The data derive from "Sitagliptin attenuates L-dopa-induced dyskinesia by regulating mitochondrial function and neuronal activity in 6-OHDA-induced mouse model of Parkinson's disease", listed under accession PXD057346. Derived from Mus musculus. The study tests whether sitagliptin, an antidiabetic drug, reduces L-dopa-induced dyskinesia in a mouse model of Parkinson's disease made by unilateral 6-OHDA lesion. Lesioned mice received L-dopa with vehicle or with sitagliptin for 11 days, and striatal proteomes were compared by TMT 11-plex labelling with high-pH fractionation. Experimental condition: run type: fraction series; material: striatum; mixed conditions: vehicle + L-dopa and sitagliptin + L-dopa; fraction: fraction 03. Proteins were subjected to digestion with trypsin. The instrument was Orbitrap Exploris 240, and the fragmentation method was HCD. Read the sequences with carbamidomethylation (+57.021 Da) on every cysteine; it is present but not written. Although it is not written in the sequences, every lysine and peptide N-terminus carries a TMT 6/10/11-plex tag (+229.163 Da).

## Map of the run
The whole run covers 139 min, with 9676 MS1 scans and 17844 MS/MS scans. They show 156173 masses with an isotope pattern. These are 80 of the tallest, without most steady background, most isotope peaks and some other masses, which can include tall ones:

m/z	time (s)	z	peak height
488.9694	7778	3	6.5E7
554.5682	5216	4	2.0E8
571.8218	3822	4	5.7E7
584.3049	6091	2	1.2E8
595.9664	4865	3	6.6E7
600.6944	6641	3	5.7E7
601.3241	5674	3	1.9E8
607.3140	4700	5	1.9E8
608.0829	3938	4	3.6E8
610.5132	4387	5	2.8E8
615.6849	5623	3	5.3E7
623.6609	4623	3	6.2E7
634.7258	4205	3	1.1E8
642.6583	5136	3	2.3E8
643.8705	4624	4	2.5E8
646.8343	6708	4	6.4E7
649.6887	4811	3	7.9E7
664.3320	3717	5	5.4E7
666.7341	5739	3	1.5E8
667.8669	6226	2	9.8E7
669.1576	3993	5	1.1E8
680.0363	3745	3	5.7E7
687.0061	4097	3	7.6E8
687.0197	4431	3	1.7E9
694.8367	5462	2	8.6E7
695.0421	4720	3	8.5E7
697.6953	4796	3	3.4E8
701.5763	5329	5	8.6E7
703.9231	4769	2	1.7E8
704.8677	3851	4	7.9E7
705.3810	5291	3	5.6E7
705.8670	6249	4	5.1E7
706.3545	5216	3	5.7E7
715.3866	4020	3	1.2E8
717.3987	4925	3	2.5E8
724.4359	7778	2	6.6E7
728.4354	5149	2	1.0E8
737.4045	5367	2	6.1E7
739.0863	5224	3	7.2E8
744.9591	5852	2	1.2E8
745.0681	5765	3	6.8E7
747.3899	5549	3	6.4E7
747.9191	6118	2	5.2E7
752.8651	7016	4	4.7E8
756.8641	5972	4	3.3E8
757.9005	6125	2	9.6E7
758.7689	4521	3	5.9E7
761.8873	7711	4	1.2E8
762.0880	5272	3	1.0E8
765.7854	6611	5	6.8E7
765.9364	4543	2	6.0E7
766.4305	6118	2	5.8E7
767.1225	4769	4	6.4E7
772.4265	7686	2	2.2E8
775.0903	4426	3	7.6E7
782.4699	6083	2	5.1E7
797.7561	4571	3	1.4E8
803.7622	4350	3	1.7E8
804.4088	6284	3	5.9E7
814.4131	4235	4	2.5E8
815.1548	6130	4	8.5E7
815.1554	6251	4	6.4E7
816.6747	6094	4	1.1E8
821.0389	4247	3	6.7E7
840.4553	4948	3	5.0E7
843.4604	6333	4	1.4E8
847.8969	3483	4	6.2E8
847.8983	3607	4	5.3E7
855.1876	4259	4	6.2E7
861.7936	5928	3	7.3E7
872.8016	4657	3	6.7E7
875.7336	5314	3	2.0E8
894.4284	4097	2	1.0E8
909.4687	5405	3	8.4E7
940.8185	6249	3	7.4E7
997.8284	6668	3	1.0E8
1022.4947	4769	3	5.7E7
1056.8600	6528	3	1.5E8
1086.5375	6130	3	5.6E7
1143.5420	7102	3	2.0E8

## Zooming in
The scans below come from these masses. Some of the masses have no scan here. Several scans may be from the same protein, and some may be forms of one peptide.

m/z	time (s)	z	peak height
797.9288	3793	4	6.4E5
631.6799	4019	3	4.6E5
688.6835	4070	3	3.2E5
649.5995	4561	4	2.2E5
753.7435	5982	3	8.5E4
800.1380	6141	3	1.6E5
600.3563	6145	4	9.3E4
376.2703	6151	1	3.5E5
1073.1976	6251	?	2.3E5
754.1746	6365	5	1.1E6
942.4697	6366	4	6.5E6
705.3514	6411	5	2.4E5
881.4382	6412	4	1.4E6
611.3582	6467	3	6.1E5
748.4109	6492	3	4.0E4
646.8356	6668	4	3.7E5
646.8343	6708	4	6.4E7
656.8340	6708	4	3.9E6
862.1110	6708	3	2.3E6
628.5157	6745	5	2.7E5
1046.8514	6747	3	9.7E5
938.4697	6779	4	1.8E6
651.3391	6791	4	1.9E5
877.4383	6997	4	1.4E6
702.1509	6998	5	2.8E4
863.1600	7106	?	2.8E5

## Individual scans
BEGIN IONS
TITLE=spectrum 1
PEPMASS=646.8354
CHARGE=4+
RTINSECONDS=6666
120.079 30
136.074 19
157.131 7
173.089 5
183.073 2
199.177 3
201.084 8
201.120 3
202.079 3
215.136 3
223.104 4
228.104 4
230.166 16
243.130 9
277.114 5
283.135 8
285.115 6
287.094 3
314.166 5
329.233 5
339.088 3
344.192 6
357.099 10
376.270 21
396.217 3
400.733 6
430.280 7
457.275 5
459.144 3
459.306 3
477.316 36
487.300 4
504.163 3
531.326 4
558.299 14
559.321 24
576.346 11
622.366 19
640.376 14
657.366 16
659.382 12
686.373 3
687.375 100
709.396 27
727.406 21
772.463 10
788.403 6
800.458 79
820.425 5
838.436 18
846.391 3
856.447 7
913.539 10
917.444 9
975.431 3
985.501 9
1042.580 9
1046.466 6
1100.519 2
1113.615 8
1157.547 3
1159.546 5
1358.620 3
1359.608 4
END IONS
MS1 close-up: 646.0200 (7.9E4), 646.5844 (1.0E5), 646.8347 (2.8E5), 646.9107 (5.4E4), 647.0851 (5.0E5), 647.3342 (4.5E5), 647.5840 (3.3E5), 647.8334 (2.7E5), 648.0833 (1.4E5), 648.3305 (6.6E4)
Best candidate: no reliable match

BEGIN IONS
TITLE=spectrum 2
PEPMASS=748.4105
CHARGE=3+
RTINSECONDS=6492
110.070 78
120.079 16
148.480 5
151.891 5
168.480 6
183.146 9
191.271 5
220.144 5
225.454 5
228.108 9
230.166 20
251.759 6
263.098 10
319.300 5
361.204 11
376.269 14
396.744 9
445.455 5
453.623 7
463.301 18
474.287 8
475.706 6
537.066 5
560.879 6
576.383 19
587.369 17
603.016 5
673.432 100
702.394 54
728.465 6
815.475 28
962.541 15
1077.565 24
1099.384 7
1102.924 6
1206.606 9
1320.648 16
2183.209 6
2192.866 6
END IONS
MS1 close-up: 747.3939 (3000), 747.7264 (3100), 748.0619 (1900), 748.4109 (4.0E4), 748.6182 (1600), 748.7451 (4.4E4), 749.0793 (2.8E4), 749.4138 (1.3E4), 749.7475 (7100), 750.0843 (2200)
Best candidate: MLLDIFDENLHPLSK
Posterior probability: 0.99
Alternative assignments: nothing close
Protein: Cyclin-Y (Ccny, Q8BGU5)
Fragment assignments: y1 = 376.269; y2 = 463.301; y3 = 576.383; y4 = 673.432; b1 = 361.204; b2 = 474.287; b3 = 587.369; b4 = 702.394; b5 = 815.475; b6 = 962.541; b7 = 1077.565; b8 = 1206.606; b9 = 1320.648; y5-18^2 = 396.744; internal-FD = 263.098; imm(H) = 110.070; imm(F) = 120.079; tag ion = 230.166

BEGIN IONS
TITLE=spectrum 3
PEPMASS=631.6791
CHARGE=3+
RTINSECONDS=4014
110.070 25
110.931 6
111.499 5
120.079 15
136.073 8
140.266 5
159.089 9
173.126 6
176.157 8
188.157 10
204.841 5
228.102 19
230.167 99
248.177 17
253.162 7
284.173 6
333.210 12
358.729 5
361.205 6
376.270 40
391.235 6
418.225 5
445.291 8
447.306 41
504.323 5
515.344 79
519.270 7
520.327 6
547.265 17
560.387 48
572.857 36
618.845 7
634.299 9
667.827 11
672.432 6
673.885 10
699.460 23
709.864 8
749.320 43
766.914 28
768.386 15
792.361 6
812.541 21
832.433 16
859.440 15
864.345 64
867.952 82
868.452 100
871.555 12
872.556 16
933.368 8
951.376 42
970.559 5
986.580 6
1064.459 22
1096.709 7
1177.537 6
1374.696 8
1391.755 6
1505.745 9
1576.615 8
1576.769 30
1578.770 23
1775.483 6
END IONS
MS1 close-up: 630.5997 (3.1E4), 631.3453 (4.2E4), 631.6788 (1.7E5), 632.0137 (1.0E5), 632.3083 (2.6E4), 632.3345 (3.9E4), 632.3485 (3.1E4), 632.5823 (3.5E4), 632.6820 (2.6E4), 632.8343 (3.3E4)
Best candidate: MGESDDSILRLAK
Posterior probability: 0.99
Alternative assignments: nothing close
Protein: Small ribosomal subunit protein eS21 (Rps21, Q9CQR2)
Fragment assignments: y1 = 376.270; y2 = 447.306; y3 = 560.387; y7^2 = 515.344; y8^2 = 572.857; y10^2 = 673.885; y12^2 = 766.914; b1 = 361.205; b2 = 418.225; b3 = 547.265; b4 = 634.299; b5 = 749.320; b6 = 864.345; b7 = 951.376; b8 = 1064.459; b9 = 1177.537; y4-17 = 699.460; y5-17 = 812.541; b7-18 = 933.368; a1 = 333.210; a3 = 519.270; tag ion = 230.167

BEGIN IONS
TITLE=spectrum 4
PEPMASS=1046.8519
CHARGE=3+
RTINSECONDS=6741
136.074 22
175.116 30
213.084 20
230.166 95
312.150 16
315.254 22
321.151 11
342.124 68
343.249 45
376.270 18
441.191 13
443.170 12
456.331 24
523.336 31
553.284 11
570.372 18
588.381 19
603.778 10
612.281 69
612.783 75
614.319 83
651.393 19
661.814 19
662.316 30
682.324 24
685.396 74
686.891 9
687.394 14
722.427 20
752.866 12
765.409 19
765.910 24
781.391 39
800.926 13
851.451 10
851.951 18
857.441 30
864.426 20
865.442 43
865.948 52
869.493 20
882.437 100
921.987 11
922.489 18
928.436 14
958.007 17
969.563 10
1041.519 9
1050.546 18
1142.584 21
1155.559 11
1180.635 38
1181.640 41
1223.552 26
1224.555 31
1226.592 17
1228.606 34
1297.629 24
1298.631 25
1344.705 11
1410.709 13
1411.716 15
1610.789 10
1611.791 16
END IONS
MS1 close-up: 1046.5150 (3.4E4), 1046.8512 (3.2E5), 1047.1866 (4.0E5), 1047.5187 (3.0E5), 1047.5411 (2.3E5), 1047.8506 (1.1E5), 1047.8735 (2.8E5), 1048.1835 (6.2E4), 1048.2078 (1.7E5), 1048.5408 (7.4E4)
Best candidate: HGEEVTPEDVLSAAMYPDVFAQFK
Posterior probability: 0.99
Alternative assignments: nothing close
Protein: Pyruvate carboxylase, mitochondrial (Pc, Q05920)
Fragment assignments: y1 = 376.270; y2 = 523.336; y3 = 651.393; y4 = 722.427; y5 = 869.493; y8 = 1180.635; b3 = 553.284; b4 = 682.324; b5 = 781.391; b6 = 882.437; b9 = 1223.552; b9^2 = 612.281; b10^2 = 661.814; b6-18 = 864.426; b12-18^2 = 752.866; internal-PDV = 312.150; internal-PED = 342.124; internal-PEDV = 441.191; internal-TPED = 443.170; imm(Y) = 136.074; tag ion = 230.166; b9^2 isotope = 612.783; b10^2 isotope = 662.316; y8 isotope = 1181.640; b9 isotope = 1224.555

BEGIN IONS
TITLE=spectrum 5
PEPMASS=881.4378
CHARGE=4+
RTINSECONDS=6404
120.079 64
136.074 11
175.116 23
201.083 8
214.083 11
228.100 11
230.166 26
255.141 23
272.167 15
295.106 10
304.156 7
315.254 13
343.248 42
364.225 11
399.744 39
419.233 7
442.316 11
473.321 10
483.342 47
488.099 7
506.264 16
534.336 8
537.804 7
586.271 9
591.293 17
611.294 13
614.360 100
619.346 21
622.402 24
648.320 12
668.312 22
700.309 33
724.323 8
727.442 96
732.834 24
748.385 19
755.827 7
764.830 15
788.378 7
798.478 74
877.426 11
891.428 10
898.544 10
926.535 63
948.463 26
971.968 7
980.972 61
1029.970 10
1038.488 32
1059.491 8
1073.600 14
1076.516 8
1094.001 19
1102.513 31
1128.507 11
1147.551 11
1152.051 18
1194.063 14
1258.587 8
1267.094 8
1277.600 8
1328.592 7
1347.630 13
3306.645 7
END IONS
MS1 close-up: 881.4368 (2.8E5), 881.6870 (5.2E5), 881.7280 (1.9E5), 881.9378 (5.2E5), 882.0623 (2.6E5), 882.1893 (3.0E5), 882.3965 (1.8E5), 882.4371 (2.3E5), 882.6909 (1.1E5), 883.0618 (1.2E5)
Best candidate: IVGDLAQFM[+15.9949]VQN[+0.9840]GLSRAEAEAQAEELSFPR
Posterior probability: 0.90
Alternative assignments: nothing close
Protein: Pyruvate carboxylase, mitochondrial (Pc, Q05920)
Fragment assignments: y1 = 175.116; y2 = 272.167; y3 = 419.233; y4 = 506.264; y5 = 619.346; y6 = 748.385; y7 = 877.426; y8 = 948.463; y9 = 1076.516; y10 = 1147.551; y12 = 1347.630; y18^2 = 980.972; y19^2 = 1038.488; y20^2 = 1102.513; y21^2 = 1152.051; b1 = 343.248; b2 = 442.316; b4 = 614.360; b5 = 727.442; b6 = 798.478; b7 = 926.535; b8 = 1073.600; y2-17 = 255.141; y9-17 = 1059.491; y11-18 = 1258.587; y18-18^2 = 971.968; y19-17^2 = 1029.970; y20-17^2 = 1094.001; a1 = 315.254; a7 = 898.544; internal-AE = 201.083; internal-FM[+15.9949] = 295.106; imm(F) = 120.079; tag ion = 230.166

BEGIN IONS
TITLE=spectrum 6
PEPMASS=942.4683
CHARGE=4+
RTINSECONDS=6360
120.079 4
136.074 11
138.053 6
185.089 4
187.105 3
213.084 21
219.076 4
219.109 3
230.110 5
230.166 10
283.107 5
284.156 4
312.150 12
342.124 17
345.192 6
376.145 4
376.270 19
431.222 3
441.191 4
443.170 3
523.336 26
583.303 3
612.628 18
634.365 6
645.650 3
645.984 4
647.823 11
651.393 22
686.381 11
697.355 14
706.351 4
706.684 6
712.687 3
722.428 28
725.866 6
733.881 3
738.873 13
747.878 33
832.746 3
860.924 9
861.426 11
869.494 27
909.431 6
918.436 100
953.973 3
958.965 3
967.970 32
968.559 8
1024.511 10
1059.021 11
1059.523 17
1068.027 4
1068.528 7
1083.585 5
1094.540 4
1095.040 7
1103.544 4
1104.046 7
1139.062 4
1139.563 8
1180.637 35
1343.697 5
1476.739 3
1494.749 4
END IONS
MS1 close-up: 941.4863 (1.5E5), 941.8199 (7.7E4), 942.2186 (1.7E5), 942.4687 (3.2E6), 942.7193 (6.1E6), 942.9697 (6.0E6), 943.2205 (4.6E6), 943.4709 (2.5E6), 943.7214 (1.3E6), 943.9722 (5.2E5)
Against scan 4, this peptide measures about 628.31 Da heavier. The peaks in common include that scan's y1, y2, y3, y4, y5 and y8.
Best candidate: DLIDRHGEEVTPEDVLSAAM[+15.9949]YPDVFAQFK
Posterior probability: 0.99
Alternative assignments: nothing close
Protein: Pyruvate carboxylase, mitochondrial (Pc, Q05920)
Fragment assignments: y1 = 376.270; y2 = 523.336; y3 = 651.393; y4 = 722.428; y5 = 869.494; y6 = 968.559; y7 = 1083.585; y8 = 1180.637; y9 = 1343.697; b1 = 345.192; b4 = 686.381; b8^2 = 583.303; b9^2 = 647.823; b10^2 = 697.355; b11 = 1494.749; b11^2 = 747.878; b13^2 = 860.924; b14^2 = 918.436; b14^3 = 612.628; b15^2 = 967.970; b15^3 = 645.650; b16^2 = 1024.511; b17^2 = 1068.027; b18^2 = 1103.544; b19^2 = 1139.062; y3-17 = 634.365; b11-18 = 1476.739; b11-18^2 = 738.873; b14-18^2 = 909.431; b15-18^2 = 958.965; b17-18^2 = 1059.021; b17-17^2 = 1059.523; b18-18^2 = 1094.540; b18-17^2 = 1095.040; internal-PD-28 = 185.089; internal-PD = 213.084; internal-AM[+15.9949] = 219.076; internal-FA = 219.109; internal-SAA = 230.110; internal-PDV = 312.150; internal-PED = 342.124; internal-YPD = 376.145; internal-PEDV = 441.191; internal-TPED = 443.170; imm(F) = 120.079; imm(Y) = 136.074; tag ion = 230.166; b15^3 isotope = 645.984; b13^2 isotope = 861.426; b17^2 isotope = 1068.528; b18^2 isotope = 1104.046; b19^2 isotope = 1139.563

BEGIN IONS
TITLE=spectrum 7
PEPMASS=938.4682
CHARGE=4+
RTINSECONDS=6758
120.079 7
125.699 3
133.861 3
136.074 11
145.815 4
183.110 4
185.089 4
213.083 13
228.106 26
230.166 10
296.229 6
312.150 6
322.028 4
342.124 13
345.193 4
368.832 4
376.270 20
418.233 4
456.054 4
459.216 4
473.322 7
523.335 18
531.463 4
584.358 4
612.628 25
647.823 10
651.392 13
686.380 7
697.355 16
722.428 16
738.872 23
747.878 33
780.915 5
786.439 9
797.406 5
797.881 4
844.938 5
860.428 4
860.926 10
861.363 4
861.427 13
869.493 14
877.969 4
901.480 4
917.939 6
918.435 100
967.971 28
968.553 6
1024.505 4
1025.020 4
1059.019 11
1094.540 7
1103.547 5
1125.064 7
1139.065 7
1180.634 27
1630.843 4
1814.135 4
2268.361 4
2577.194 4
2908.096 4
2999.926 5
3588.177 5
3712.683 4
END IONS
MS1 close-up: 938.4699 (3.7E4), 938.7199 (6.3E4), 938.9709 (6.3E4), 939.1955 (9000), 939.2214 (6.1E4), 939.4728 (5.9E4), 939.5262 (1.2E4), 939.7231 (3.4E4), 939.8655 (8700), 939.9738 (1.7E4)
Compared with scan 6, the neutral mass is about 16.00 Da lighter. The peaks in common include scan 6's b19^2, y1, y2, y3, y4, y5, y6 and y8.
Best candidate: DLIDRHGEEVTPEDVLSAAMYPDVFAQFK
Posterior probability: 0.99
Alternative assignments: nothing close
Protein: Pyruvate carboxylase, mitochondrial (Pc, Q05920)
Fragment assignments: y1 = 376.270; y2 = 523.335; y3 = 651.392; y4 = 722.428; y5 = 869.493; y6 = 968.553; y8 = 1180.634; b1 = 345.193; b4 = 686.380; b9^2 = 647.823; b10^2 = 697.355; b11^2 = 747.878; b13^2 = 860.926; b14^2 = 918.435; b14^3 = 612.628; b15^2 = 967.971; b16^2 = 1024.505; b18^2 = 1103.547; b19^2 = 1139.065; b11-18^2 = 738.872; b17-18^2 = 1059.019; b18-18^2 = 1094.540; internal-PD-28 = 185.089; internal-PD = 213.083; internal-PDV = 312.150; internal-PED = 342.124; internal-PDVF = 459.216; imm(F) = 120.079; imm(Y) = 136.074; tag ion = 230.166; b13^2 isotope = 861.427

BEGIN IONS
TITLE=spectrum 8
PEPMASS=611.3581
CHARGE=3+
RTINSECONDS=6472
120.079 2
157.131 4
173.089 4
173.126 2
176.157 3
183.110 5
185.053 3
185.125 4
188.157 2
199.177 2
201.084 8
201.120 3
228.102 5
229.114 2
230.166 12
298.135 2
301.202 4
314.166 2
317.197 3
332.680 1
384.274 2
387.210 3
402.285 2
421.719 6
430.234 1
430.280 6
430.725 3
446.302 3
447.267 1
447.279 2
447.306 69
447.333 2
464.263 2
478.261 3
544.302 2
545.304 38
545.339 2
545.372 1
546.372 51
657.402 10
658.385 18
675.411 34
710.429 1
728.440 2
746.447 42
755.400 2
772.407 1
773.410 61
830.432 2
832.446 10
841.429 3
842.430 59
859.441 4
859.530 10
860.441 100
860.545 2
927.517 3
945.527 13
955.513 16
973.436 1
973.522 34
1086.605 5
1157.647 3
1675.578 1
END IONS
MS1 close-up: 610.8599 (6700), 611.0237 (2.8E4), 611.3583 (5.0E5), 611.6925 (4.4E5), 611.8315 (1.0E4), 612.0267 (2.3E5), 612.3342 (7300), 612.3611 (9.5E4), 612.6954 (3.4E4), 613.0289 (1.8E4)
Best candidate: SLDLDSIIAEVKA
Posterior probability: 0.99
Alternative assignments: nothing close
Protein: Keratin, type II cytoskeletal 1 (KRT1, P04264, Homo sapiens) (or a close relative), a common contaminant
Fragment assignments: y2 = 447.306; y3 = 546.372; y4 = 675.411; y5 = 746.447; y6 = 859.530; b1 = 317.197; b2 = 430.280; b3 = 545.304; b4 = 658.385; b5 = 773.410; b6 = 860.441; b7 = 973.522; b8 = 1086.605; b9 = 1157.647; y4-18 = 657.402; y5-18 = 728.440; b5-18 = 755.400; b6-18 = 842.430; b7-18 = 955.513; a2 = 402.285; a6 = 832.446; a7 = 945.527; internal-IA-28 = 157.131; internal-AE-28 = 173.089; internal-SI-28 = 173.126; internal-SI-18 = 183.110; internal-IA = 185.125; internal-AE = 201.084; internal-SI = 201.120; internal-LD = 229.114; internal-IAE = 314.166; tag ion = 230.166

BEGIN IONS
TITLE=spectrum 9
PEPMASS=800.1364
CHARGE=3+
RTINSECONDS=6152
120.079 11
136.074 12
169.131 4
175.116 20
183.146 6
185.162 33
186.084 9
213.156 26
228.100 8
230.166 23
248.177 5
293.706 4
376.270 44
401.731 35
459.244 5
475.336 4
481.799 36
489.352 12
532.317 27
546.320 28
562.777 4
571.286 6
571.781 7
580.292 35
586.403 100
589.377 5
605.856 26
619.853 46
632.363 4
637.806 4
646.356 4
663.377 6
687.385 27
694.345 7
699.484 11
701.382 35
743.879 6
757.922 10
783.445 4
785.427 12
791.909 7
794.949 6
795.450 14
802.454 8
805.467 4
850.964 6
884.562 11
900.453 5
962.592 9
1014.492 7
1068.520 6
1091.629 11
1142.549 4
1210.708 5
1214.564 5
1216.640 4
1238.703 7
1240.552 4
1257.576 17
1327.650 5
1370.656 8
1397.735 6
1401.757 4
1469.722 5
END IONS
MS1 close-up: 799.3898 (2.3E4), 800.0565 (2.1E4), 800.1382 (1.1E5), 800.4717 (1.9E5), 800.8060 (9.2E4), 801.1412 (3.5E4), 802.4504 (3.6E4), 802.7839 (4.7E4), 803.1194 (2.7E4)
Best candidate: FKLDEFYIGQIPLK
Posterior probability: 0.99
Alternative assignments: nothing close
Protein: Histone-lysine N-methyltransferase SETD1A (Setd1a, E9PYH6)
Fragment assignments: y1 = 376.270; y2 = 489.352; y3 = 586.403; y3^2 = 293.706; y4 = 699.484; y6 = 884.562; b4 = 962.592; b4^2 = 481.799; b5 = 1091.629; b5^2 = 546.320; b6 = 1238.703; b6^2 = 619.853; b7 = 1401.757; b7^2 = 701.382; b8^2 = 757.922; a6 = 1210.708; internal-GQ = 186.084; imm(F) = 120.079; imm(Y) = 136.074; tag ion = 230.166

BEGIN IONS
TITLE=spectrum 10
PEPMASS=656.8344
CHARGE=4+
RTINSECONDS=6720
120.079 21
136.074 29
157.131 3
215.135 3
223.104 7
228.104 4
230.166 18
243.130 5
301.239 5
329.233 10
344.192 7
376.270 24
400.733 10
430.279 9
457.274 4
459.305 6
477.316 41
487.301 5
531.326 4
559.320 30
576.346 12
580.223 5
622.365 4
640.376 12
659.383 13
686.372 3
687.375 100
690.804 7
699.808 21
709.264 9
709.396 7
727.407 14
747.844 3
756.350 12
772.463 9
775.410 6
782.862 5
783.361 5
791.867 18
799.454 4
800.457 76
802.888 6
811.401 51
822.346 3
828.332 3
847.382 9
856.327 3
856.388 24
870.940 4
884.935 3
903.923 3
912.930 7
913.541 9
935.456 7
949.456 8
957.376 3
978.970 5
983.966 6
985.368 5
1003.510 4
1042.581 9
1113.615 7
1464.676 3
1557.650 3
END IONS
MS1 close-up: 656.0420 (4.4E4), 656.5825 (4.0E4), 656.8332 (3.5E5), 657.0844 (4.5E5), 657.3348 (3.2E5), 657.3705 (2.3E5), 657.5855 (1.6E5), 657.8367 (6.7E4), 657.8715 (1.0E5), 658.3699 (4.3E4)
Best candidate: VTEQLIEAISNGDFESYTK + a sodium ion in place of a proton (+21.982 Da) (site open)
Posterior probability: 0.90
Alternative assignments: nothing close
Protein: Calcium/calmodulin-dependent protein kinase type II subunit alpha (Camk2a, P11798)
Fragment assignments: y1 = 376.270; y2 = 477.316; y3 = 640.376; y4 = 727.407; y6 = 1003.510; y10^2 = 699.808; y11^2 = 756.350; y12^2 = 791.867; y13^2 = 856.388; y14^2 = 912.930; b1 = 329.233; b2 = 430.279; b3 = 559.320; b4 = 687.375; b5 = 800.457; b6 = 913.541; b7 = 1042.581; b8 = 1113.615; y2-18 = 459.305; y3-18 = 622.365; y4-18 = 709.396; y10-18^2 = 690.804; y11-17^2 = 747.844; y12-18^2 = 782.862; y12-17^2 = 783.361; y13-18^2 = 847.382; y14-18^2 = 903.923; a1 = 301.239; a3 = 531.326; a4 = 659.383; a5 = 772.463; internal-IE-28 = 215.135; internal-IE = 243.130; imm(F) = 120.079; imm(Y) = 136.074; tag ion = 230.166

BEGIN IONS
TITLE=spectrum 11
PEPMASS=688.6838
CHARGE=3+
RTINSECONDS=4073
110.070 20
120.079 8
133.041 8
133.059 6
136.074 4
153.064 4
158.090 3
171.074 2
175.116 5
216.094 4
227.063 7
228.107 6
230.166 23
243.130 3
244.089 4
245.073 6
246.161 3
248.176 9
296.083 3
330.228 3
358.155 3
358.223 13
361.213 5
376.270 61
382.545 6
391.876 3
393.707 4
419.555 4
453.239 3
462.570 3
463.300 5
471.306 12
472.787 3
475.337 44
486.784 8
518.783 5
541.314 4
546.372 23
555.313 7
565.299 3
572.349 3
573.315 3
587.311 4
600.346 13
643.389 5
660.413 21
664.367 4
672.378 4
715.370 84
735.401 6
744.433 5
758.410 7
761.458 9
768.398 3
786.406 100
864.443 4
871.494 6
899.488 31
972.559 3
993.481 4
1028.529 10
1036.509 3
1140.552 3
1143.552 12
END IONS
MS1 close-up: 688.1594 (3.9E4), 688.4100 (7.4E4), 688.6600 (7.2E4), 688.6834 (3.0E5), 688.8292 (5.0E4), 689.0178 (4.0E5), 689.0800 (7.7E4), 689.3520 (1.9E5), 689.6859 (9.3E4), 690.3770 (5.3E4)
Best candidate: QLEDAIEDCTNAVK
Posterior probability: 0.99
Alternative assignments: nothing close
Protein: DnaJ homolog subfamily C member 7 (Dnajc7, Q9QYI3)
Fragment assignments: y1 = 376.270; y2 = 475.337; y3 = 546.372; y4 = 660.413; y5 = 761.458; y7 = 1036.509; b1 = 358.223; b2 = 471.306; b3 = 600.346; b4 = 715.370; b5 = 786.406; b6 = 899.488; b7 = 1028.529; b8 = 1143.552; y4-17 = 643.389; y5-17 = 744.433; b5-18 = 768.398; a1 = 330.228; a3 = 572.349; a5 = 758.410; a6 = 871.494; internal-TN = 216.094; internal-ED-18 = 227.063; internal-LE = 243.130; internal-ED = 245.073; internal-LED = 358.155; imm(C(cam)) = 133.041; tag ion = 230.166

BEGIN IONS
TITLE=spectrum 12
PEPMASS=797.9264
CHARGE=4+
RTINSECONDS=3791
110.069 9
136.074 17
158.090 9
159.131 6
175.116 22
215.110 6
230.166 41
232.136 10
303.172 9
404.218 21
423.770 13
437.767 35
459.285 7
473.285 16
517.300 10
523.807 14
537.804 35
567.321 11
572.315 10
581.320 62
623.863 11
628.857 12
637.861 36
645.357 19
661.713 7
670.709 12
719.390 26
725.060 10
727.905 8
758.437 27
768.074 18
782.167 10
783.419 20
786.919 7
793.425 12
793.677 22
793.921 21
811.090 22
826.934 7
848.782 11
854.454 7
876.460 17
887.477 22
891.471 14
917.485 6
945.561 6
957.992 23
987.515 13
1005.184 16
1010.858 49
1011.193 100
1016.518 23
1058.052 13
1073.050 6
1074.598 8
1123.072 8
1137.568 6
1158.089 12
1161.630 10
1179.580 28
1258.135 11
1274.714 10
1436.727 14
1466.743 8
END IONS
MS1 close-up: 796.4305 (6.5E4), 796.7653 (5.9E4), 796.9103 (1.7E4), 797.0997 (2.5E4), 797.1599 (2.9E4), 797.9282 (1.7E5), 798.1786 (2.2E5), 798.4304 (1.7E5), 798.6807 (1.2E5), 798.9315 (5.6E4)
Best candidate: SKAEAESLYQSKYEELQITAGR
Posterior probability: 0.99
Alternative assignments: nothing close
Protein: Keratin, type II cytoskeletal 1 (KRT1, P04264, Homo sapiens) (or a close relative), a common contaminant
Fragment assignments: y1 = 175.116; y2 = 232.136; y3 = 303.172; y4 = 404.218; y5 = 517.300; y6 = 645.357; y7 = 758.437; y8 = 887.477; y9 = 1016.518; y10 = 1179.580; y13^2 = 876.460; y14^2 = 957.992; y16^2 = 1058.052; y18^2 = 1158.089; y20^2 = 1258.135; b4^2 = 437.767; b5 = 945.561; b5^2 = 473.285; b6 = 1074.598; b6^2 = 537.804; b7 = 1161.630; b7^2 = 581.320; b8 = 1274.714; b8^2 = 637.861; b9^2 = 719.390; b10^2 = 783.419; b11^2 = 826.934; b12^3 = 670.709; b13^3 = 725.060; b14^3 = 768.074; b15^3 = 811.090; b16^3 = 848.782; b17^3 = 891.471; y1-17 = 158.090; y2-17 = 215.110; b7-18^2 = 572.315; b8-18^2 = 628.857; parent-18^4 = 793.425; parent-17^4 = 793.677; imm(Y) = 136.074; tag ion = 230.166; parent-17^4 isotope = 793.921

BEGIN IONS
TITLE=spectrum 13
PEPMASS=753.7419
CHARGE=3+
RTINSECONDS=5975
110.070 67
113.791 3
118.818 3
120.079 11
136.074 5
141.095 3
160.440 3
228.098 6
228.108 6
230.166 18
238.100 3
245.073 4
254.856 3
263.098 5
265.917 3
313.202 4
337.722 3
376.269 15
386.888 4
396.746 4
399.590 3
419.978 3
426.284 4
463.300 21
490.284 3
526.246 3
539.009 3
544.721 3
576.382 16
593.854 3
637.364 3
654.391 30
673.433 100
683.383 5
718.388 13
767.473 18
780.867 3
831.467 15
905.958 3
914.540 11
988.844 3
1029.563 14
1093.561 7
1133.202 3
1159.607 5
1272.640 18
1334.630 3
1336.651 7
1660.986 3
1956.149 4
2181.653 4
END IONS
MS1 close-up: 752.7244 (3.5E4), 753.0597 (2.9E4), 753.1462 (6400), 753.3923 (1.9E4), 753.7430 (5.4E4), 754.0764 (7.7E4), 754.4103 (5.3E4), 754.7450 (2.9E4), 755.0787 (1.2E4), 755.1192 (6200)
Against scan 2, the neutral mass is about 15.99 Da heavier. Shared peaks include scan 2's y1, y2, y3 and y4. Shifted by that mass: scan 2's b2 to 490.284, b4 to 718.388, b5 to 831.467, b7 to 1093.561, b9 to 1336.651.
Best candidate: M[+15.9949]LLDIFDENLHPLSK
Posterior probability: 0.99
Alternative assignments: nothing close
Protein: Cyclin-Y (Ccny, Q8BGU5)
Fragment assignments: y1 = 376.269; y2 = 463.300; y3 = 576.382; y4 = 673.433; b2 = 490.284; b4 = 718.388; b5 = 831.467; b7 = 1093.561; b9 = 1336.651; y5-18^2 = 396.746; b2-64 = 426.284; b4-64 = 654.391; b5-64 = 767.473; b6-64 = 914.540; b7-64 = 1029.563; b9-64 = 1272.640; internal-DE = 245.073; internal-FD = 263.098; imm(H) = 110.070; imm(F) = 120.079; tag ion = 230.166

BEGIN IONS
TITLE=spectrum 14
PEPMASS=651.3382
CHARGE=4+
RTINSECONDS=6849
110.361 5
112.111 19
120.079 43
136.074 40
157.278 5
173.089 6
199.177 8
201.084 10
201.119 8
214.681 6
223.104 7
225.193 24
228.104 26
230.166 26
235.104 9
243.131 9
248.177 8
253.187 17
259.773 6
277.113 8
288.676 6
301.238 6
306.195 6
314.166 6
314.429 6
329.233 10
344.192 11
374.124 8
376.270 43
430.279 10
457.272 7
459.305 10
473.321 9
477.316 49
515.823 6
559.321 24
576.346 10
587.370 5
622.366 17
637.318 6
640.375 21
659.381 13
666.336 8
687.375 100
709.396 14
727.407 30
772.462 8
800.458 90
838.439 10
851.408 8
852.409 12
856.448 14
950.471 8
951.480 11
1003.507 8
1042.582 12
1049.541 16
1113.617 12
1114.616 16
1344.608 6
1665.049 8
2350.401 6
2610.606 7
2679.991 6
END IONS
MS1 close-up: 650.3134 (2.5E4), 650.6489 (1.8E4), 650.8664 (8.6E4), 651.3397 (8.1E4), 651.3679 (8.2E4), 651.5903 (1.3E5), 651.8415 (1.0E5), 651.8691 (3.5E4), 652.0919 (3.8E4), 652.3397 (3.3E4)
Compared with scan 10, this peptide measures about 21.98 Da lighter. Recurring here: that scan's b5, b7, b8, y1, y2, y3, y4 and y6.
Best candidate: VTEQLIEAISNGDFESYTK
Posterior probability: 0.99
Alternative assignments: nothing close
Protein: Calcium/calmodulin-dependent protein kinase type II subunit alpha (Camk2a, P11798)
Fragment assignments: y1 = 376.270; y2 = 477.316; y3 = 640.375; y4 = 727.407; y5 = 856.448; y6 = 1003.507; b1 = 329.233; b2 = 430.279; b3 = 559.321; b4 = 687.375; b5 = 800.458; b7 = 1042.582; b8 = 1113.617; y2-18 = 459.305; y3-18 = 622.366; y4-18 = 709.396; y5-18 = 838.439; a1 = 301.238; a4 = 659.381; a5 = 772.462; internal-EA-28 = 173.089; internal-EA = 201.084; internal-IS = 201.119; internal-IE = 243.131; internal-FE = 277.113; internal-IEA = 314.166; internal-SNGD = 374.124; imm(F) = 120.079; imm(Y) = 136.074; tag ion = 230.166; b8 isotope = 1114.616

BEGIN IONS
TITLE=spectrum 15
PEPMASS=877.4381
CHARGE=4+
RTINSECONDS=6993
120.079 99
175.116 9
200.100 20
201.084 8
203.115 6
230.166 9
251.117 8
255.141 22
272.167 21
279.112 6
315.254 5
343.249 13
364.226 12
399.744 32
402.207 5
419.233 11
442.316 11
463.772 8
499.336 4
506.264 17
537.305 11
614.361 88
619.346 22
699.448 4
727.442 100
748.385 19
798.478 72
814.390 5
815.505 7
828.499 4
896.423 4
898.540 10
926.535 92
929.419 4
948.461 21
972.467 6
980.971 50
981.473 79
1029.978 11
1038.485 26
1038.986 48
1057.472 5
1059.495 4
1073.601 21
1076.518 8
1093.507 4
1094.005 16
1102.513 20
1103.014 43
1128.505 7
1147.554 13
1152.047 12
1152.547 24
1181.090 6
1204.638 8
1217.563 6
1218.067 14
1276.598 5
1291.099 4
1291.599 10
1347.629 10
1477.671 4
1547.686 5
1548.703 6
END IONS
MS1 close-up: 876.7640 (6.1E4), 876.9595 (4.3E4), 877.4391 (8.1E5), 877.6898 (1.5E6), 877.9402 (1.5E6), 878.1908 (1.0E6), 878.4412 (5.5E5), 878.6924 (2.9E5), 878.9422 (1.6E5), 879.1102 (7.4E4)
Against scan 5, the neutral mass is about 16.00 Da lighter. Recurring here: scan 5's y8, y9, y10, y12, y18^2, y19^2, y20^2 and y21^2.
Best candidate: IVGDLAQFMVQN[+0.9840]GLSRAEAEAQAEELSFPR
Posterior probability: 0.90
Alternative assignments: nothing close
Protein: Pyruvate carboxylase, mitochondrial (Pc, Q05920)
Fragment assignments: y1 = 175.116; y2 = 272.167; y3 = 419.233; y4 = 506.264; y5 = 619.346; y6 = 748.385; y8 = 948.461; y9 = 1076.518; y10 = 1147.554; y11 = 1276.598; y12 = 1347.629; y18^2 = 980.971; y19^2 = 1038.485; y20^2 = 1102.513; y21^2 = 1152.047; y22^2 = 1217.563; y23^2 = 1291.099; b1 = 343.249; b2 = 442.316; b3 = 499.336; b4 = 614.361; b5 = 727.442; b6 = 798.478; b7 = 926.535; b8 = 1073.601; b9 = 1204.638; y2-17 = 255.141; y3-17 = 402.207; y9-17 = 1059.495; y18-17^2 = 972.467; y19-17^2 = 1029.978; y20-18^2 = 1093.507; y20-17^2 = 1094.005; a1 = 315.254; a5 = 699.448; a7 = 898.540; internal-AQ = 200.100; internal-AE = 201.084; internal-FM-28 = 251.117; internal-FM = 279.112; imm(F) = 120.079; tag ion = 230.166; y18^2 isotope = 981.473; y19^2 isotope = 1038.986; y20^2 isotope = 1103.014; y21^2 isotope = 1152.547; y22^2 isotope = 1218.067; y23^2 isotope = 1291.599

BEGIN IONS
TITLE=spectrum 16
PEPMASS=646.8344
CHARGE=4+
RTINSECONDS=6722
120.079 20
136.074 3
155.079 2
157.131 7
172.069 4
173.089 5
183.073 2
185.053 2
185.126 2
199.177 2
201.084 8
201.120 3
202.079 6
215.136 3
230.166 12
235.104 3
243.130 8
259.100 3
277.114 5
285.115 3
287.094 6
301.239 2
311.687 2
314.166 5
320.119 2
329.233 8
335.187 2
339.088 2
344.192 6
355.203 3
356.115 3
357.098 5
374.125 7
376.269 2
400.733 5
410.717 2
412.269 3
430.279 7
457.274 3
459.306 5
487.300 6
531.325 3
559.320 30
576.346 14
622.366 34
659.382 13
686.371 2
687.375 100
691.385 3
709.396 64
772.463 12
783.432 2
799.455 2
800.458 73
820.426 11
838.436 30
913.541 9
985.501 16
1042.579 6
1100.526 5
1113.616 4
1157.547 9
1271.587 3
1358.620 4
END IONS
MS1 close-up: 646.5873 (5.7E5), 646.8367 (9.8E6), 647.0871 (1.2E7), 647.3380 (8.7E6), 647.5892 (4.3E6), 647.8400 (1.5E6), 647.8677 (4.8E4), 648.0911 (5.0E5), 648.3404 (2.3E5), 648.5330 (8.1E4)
Against scan 14, the neutral mass is about 18.02 Da lighter. Shared peaks include that scan's b1, b2, b3, b4, b5, b7, b8 and y1. Shifted by that mass: scan 14's y2 to 459.306, y3 to 622.366, y4 to 709.396, y5 to 838.436, y6 to 985.501.
Best candidate: VTEQLIEAISNGDFESYT[-18.0106]K
Posterior probability: 0.90
Alternative assignments: nothing close
Protein: Calcium/calmodulin-dependent protein kinase type II subunit alpha (Camk2a, P11798)
Fragment assignments: y1 = 376.269; y2 = 459.306; y3 = 622.366; y3^2 = 311.687; y4 = 709.396; y4^2 = 355.203; y5 = 838.436; y6 = 985.501; y7 = 1100.526; y8 = 1157.547; y9 = 1271.587; y10 = 1358.620; b1 = 329.233; b2 = 430.279; b3 = 559.320; b4 = 687.375; b5 = 800.458; b6 = 913.541; b7 = 1042.579; b8 = 1113.616; y4-18 = 691.385; y5-18 = 820.426; y5-18^2 = 410.717; b2-18 = 412.269; b5-17 = 783.432; a1 = 301.239; a3 = 531.325; a4 = 659.382; a5 = 772.463; internal-AI-28 = 157.131; internal-NG = 172.069; internal-EA-28 = 173.089; internal-EA-18 = 183.073; internal-AI = 185.126; internal-EA = 201.084; internal-IS = 201.120; internal-SN = 202.079; internal-IE-28 = 215.136; internal-IE = 243.130; internal-SNG = 259.100; internal-FE = 277.114; internal-NGD = 287.094; internal-IEA = 314.166; internal-GDF = 320.119; internal-SNGD = 374.125; imm(F) = 120.079; imm(Y) = 136.074; tag ion = 230.166

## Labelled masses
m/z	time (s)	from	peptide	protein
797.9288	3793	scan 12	SKAEAESLYQSKYEELQITAGR	KRT1 of Homo sapiens (or a close relative), a contaminant
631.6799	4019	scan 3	MGESDDSILRLAK	Rps21
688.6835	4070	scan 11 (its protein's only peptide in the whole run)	QLEDAIEDCTNAVK	Dnajc7 (rests on one peptide)
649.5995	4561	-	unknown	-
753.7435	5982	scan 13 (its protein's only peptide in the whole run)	M[+15.9949]LLDIFDENLHPLSK	Ccny (rests on one peptide)
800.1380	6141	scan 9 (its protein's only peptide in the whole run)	FKLDEFYIGQIPLK	Setd1a (rests on one peptide)
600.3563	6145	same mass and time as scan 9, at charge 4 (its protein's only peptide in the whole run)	FKLDEFYIGQIPLK	Setd1a (rests on one peptide)
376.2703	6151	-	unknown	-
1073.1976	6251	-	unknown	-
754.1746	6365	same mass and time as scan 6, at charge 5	DLIDRHGEEVTPEDVLSAAM[+15.9949]YPDVFAQFK	Pc
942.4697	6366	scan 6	DLIDRHGEEVTPEDVLSAAM[+15.9949]YPDVFAQFK	Pc
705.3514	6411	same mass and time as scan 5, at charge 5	IVGDLAQFM[+15.9949]VQN[+0.9840]GLSRAEAEAQAEELSFPR	Pc
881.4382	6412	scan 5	IVGDLAQFM[+15.9949]VQN[+0.9840]GLSRAEAEAQAEELSFPR	Pc
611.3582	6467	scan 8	SLDLDSIIAEVKA	KRT1 of Homo sapiens (or a close relative), a contaminant
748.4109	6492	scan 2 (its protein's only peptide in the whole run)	MLLDIFDENLHPLSK	Ccny (rests on one peptide)
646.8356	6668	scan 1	unknown	-
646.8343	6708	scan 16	VTEQLIEAISNGDFESYT[-18.0106]K	Camk2a
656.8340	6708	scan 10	VTEQLIEAISNGDFESYTK and a sodium ion in place of a proton (+21.982 Da), position not fixed by the fragments	Camk2a
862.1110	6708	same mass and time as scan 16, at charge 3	VTEQLIEAISNGDFESYT[-18.0106]K	Camk2a
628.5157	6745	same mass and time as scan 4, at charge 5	HGEEVTPEDVLSAAMYPDVFAQFK	Pc
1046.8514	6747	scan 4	HGEEVTPEDVLSAAMYPDVFAQFK	Pc
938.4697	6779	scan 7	DLIDRHGEEVTPEDVLSAAMYPDVFAQFK	Pc
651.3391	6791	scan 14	VTEQLIEAISNGDFESYTK	Camk2a
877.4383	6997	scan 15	IVGDLAQFMVQN[+0.9840]GLSRAEAEAQAEELSFPR	Pc
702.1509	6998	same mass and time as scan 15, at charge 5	IVGDLAQFMVQN[+0.9840]GLSRAEAEAQAEELSFPR	Pc
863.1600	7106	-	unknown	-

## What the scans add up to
- Scans 4, 5, 6, 7 and 15: 3 peptides of Pyruvate carboxylase, mitochondrial (Pc, Q05920). These scans cover residues 913-942 and 993-1021 of its 1178 residues.
- Scans 8 and 12: 2 peptides of Keratin, type II cytoskeletal 1 (KRT1, P04264, Homo sapiens), a common contaminant. These scans cover residues 344-356 and 365-386 of its 644 residues. 1 of the peptides could also come from a close relative.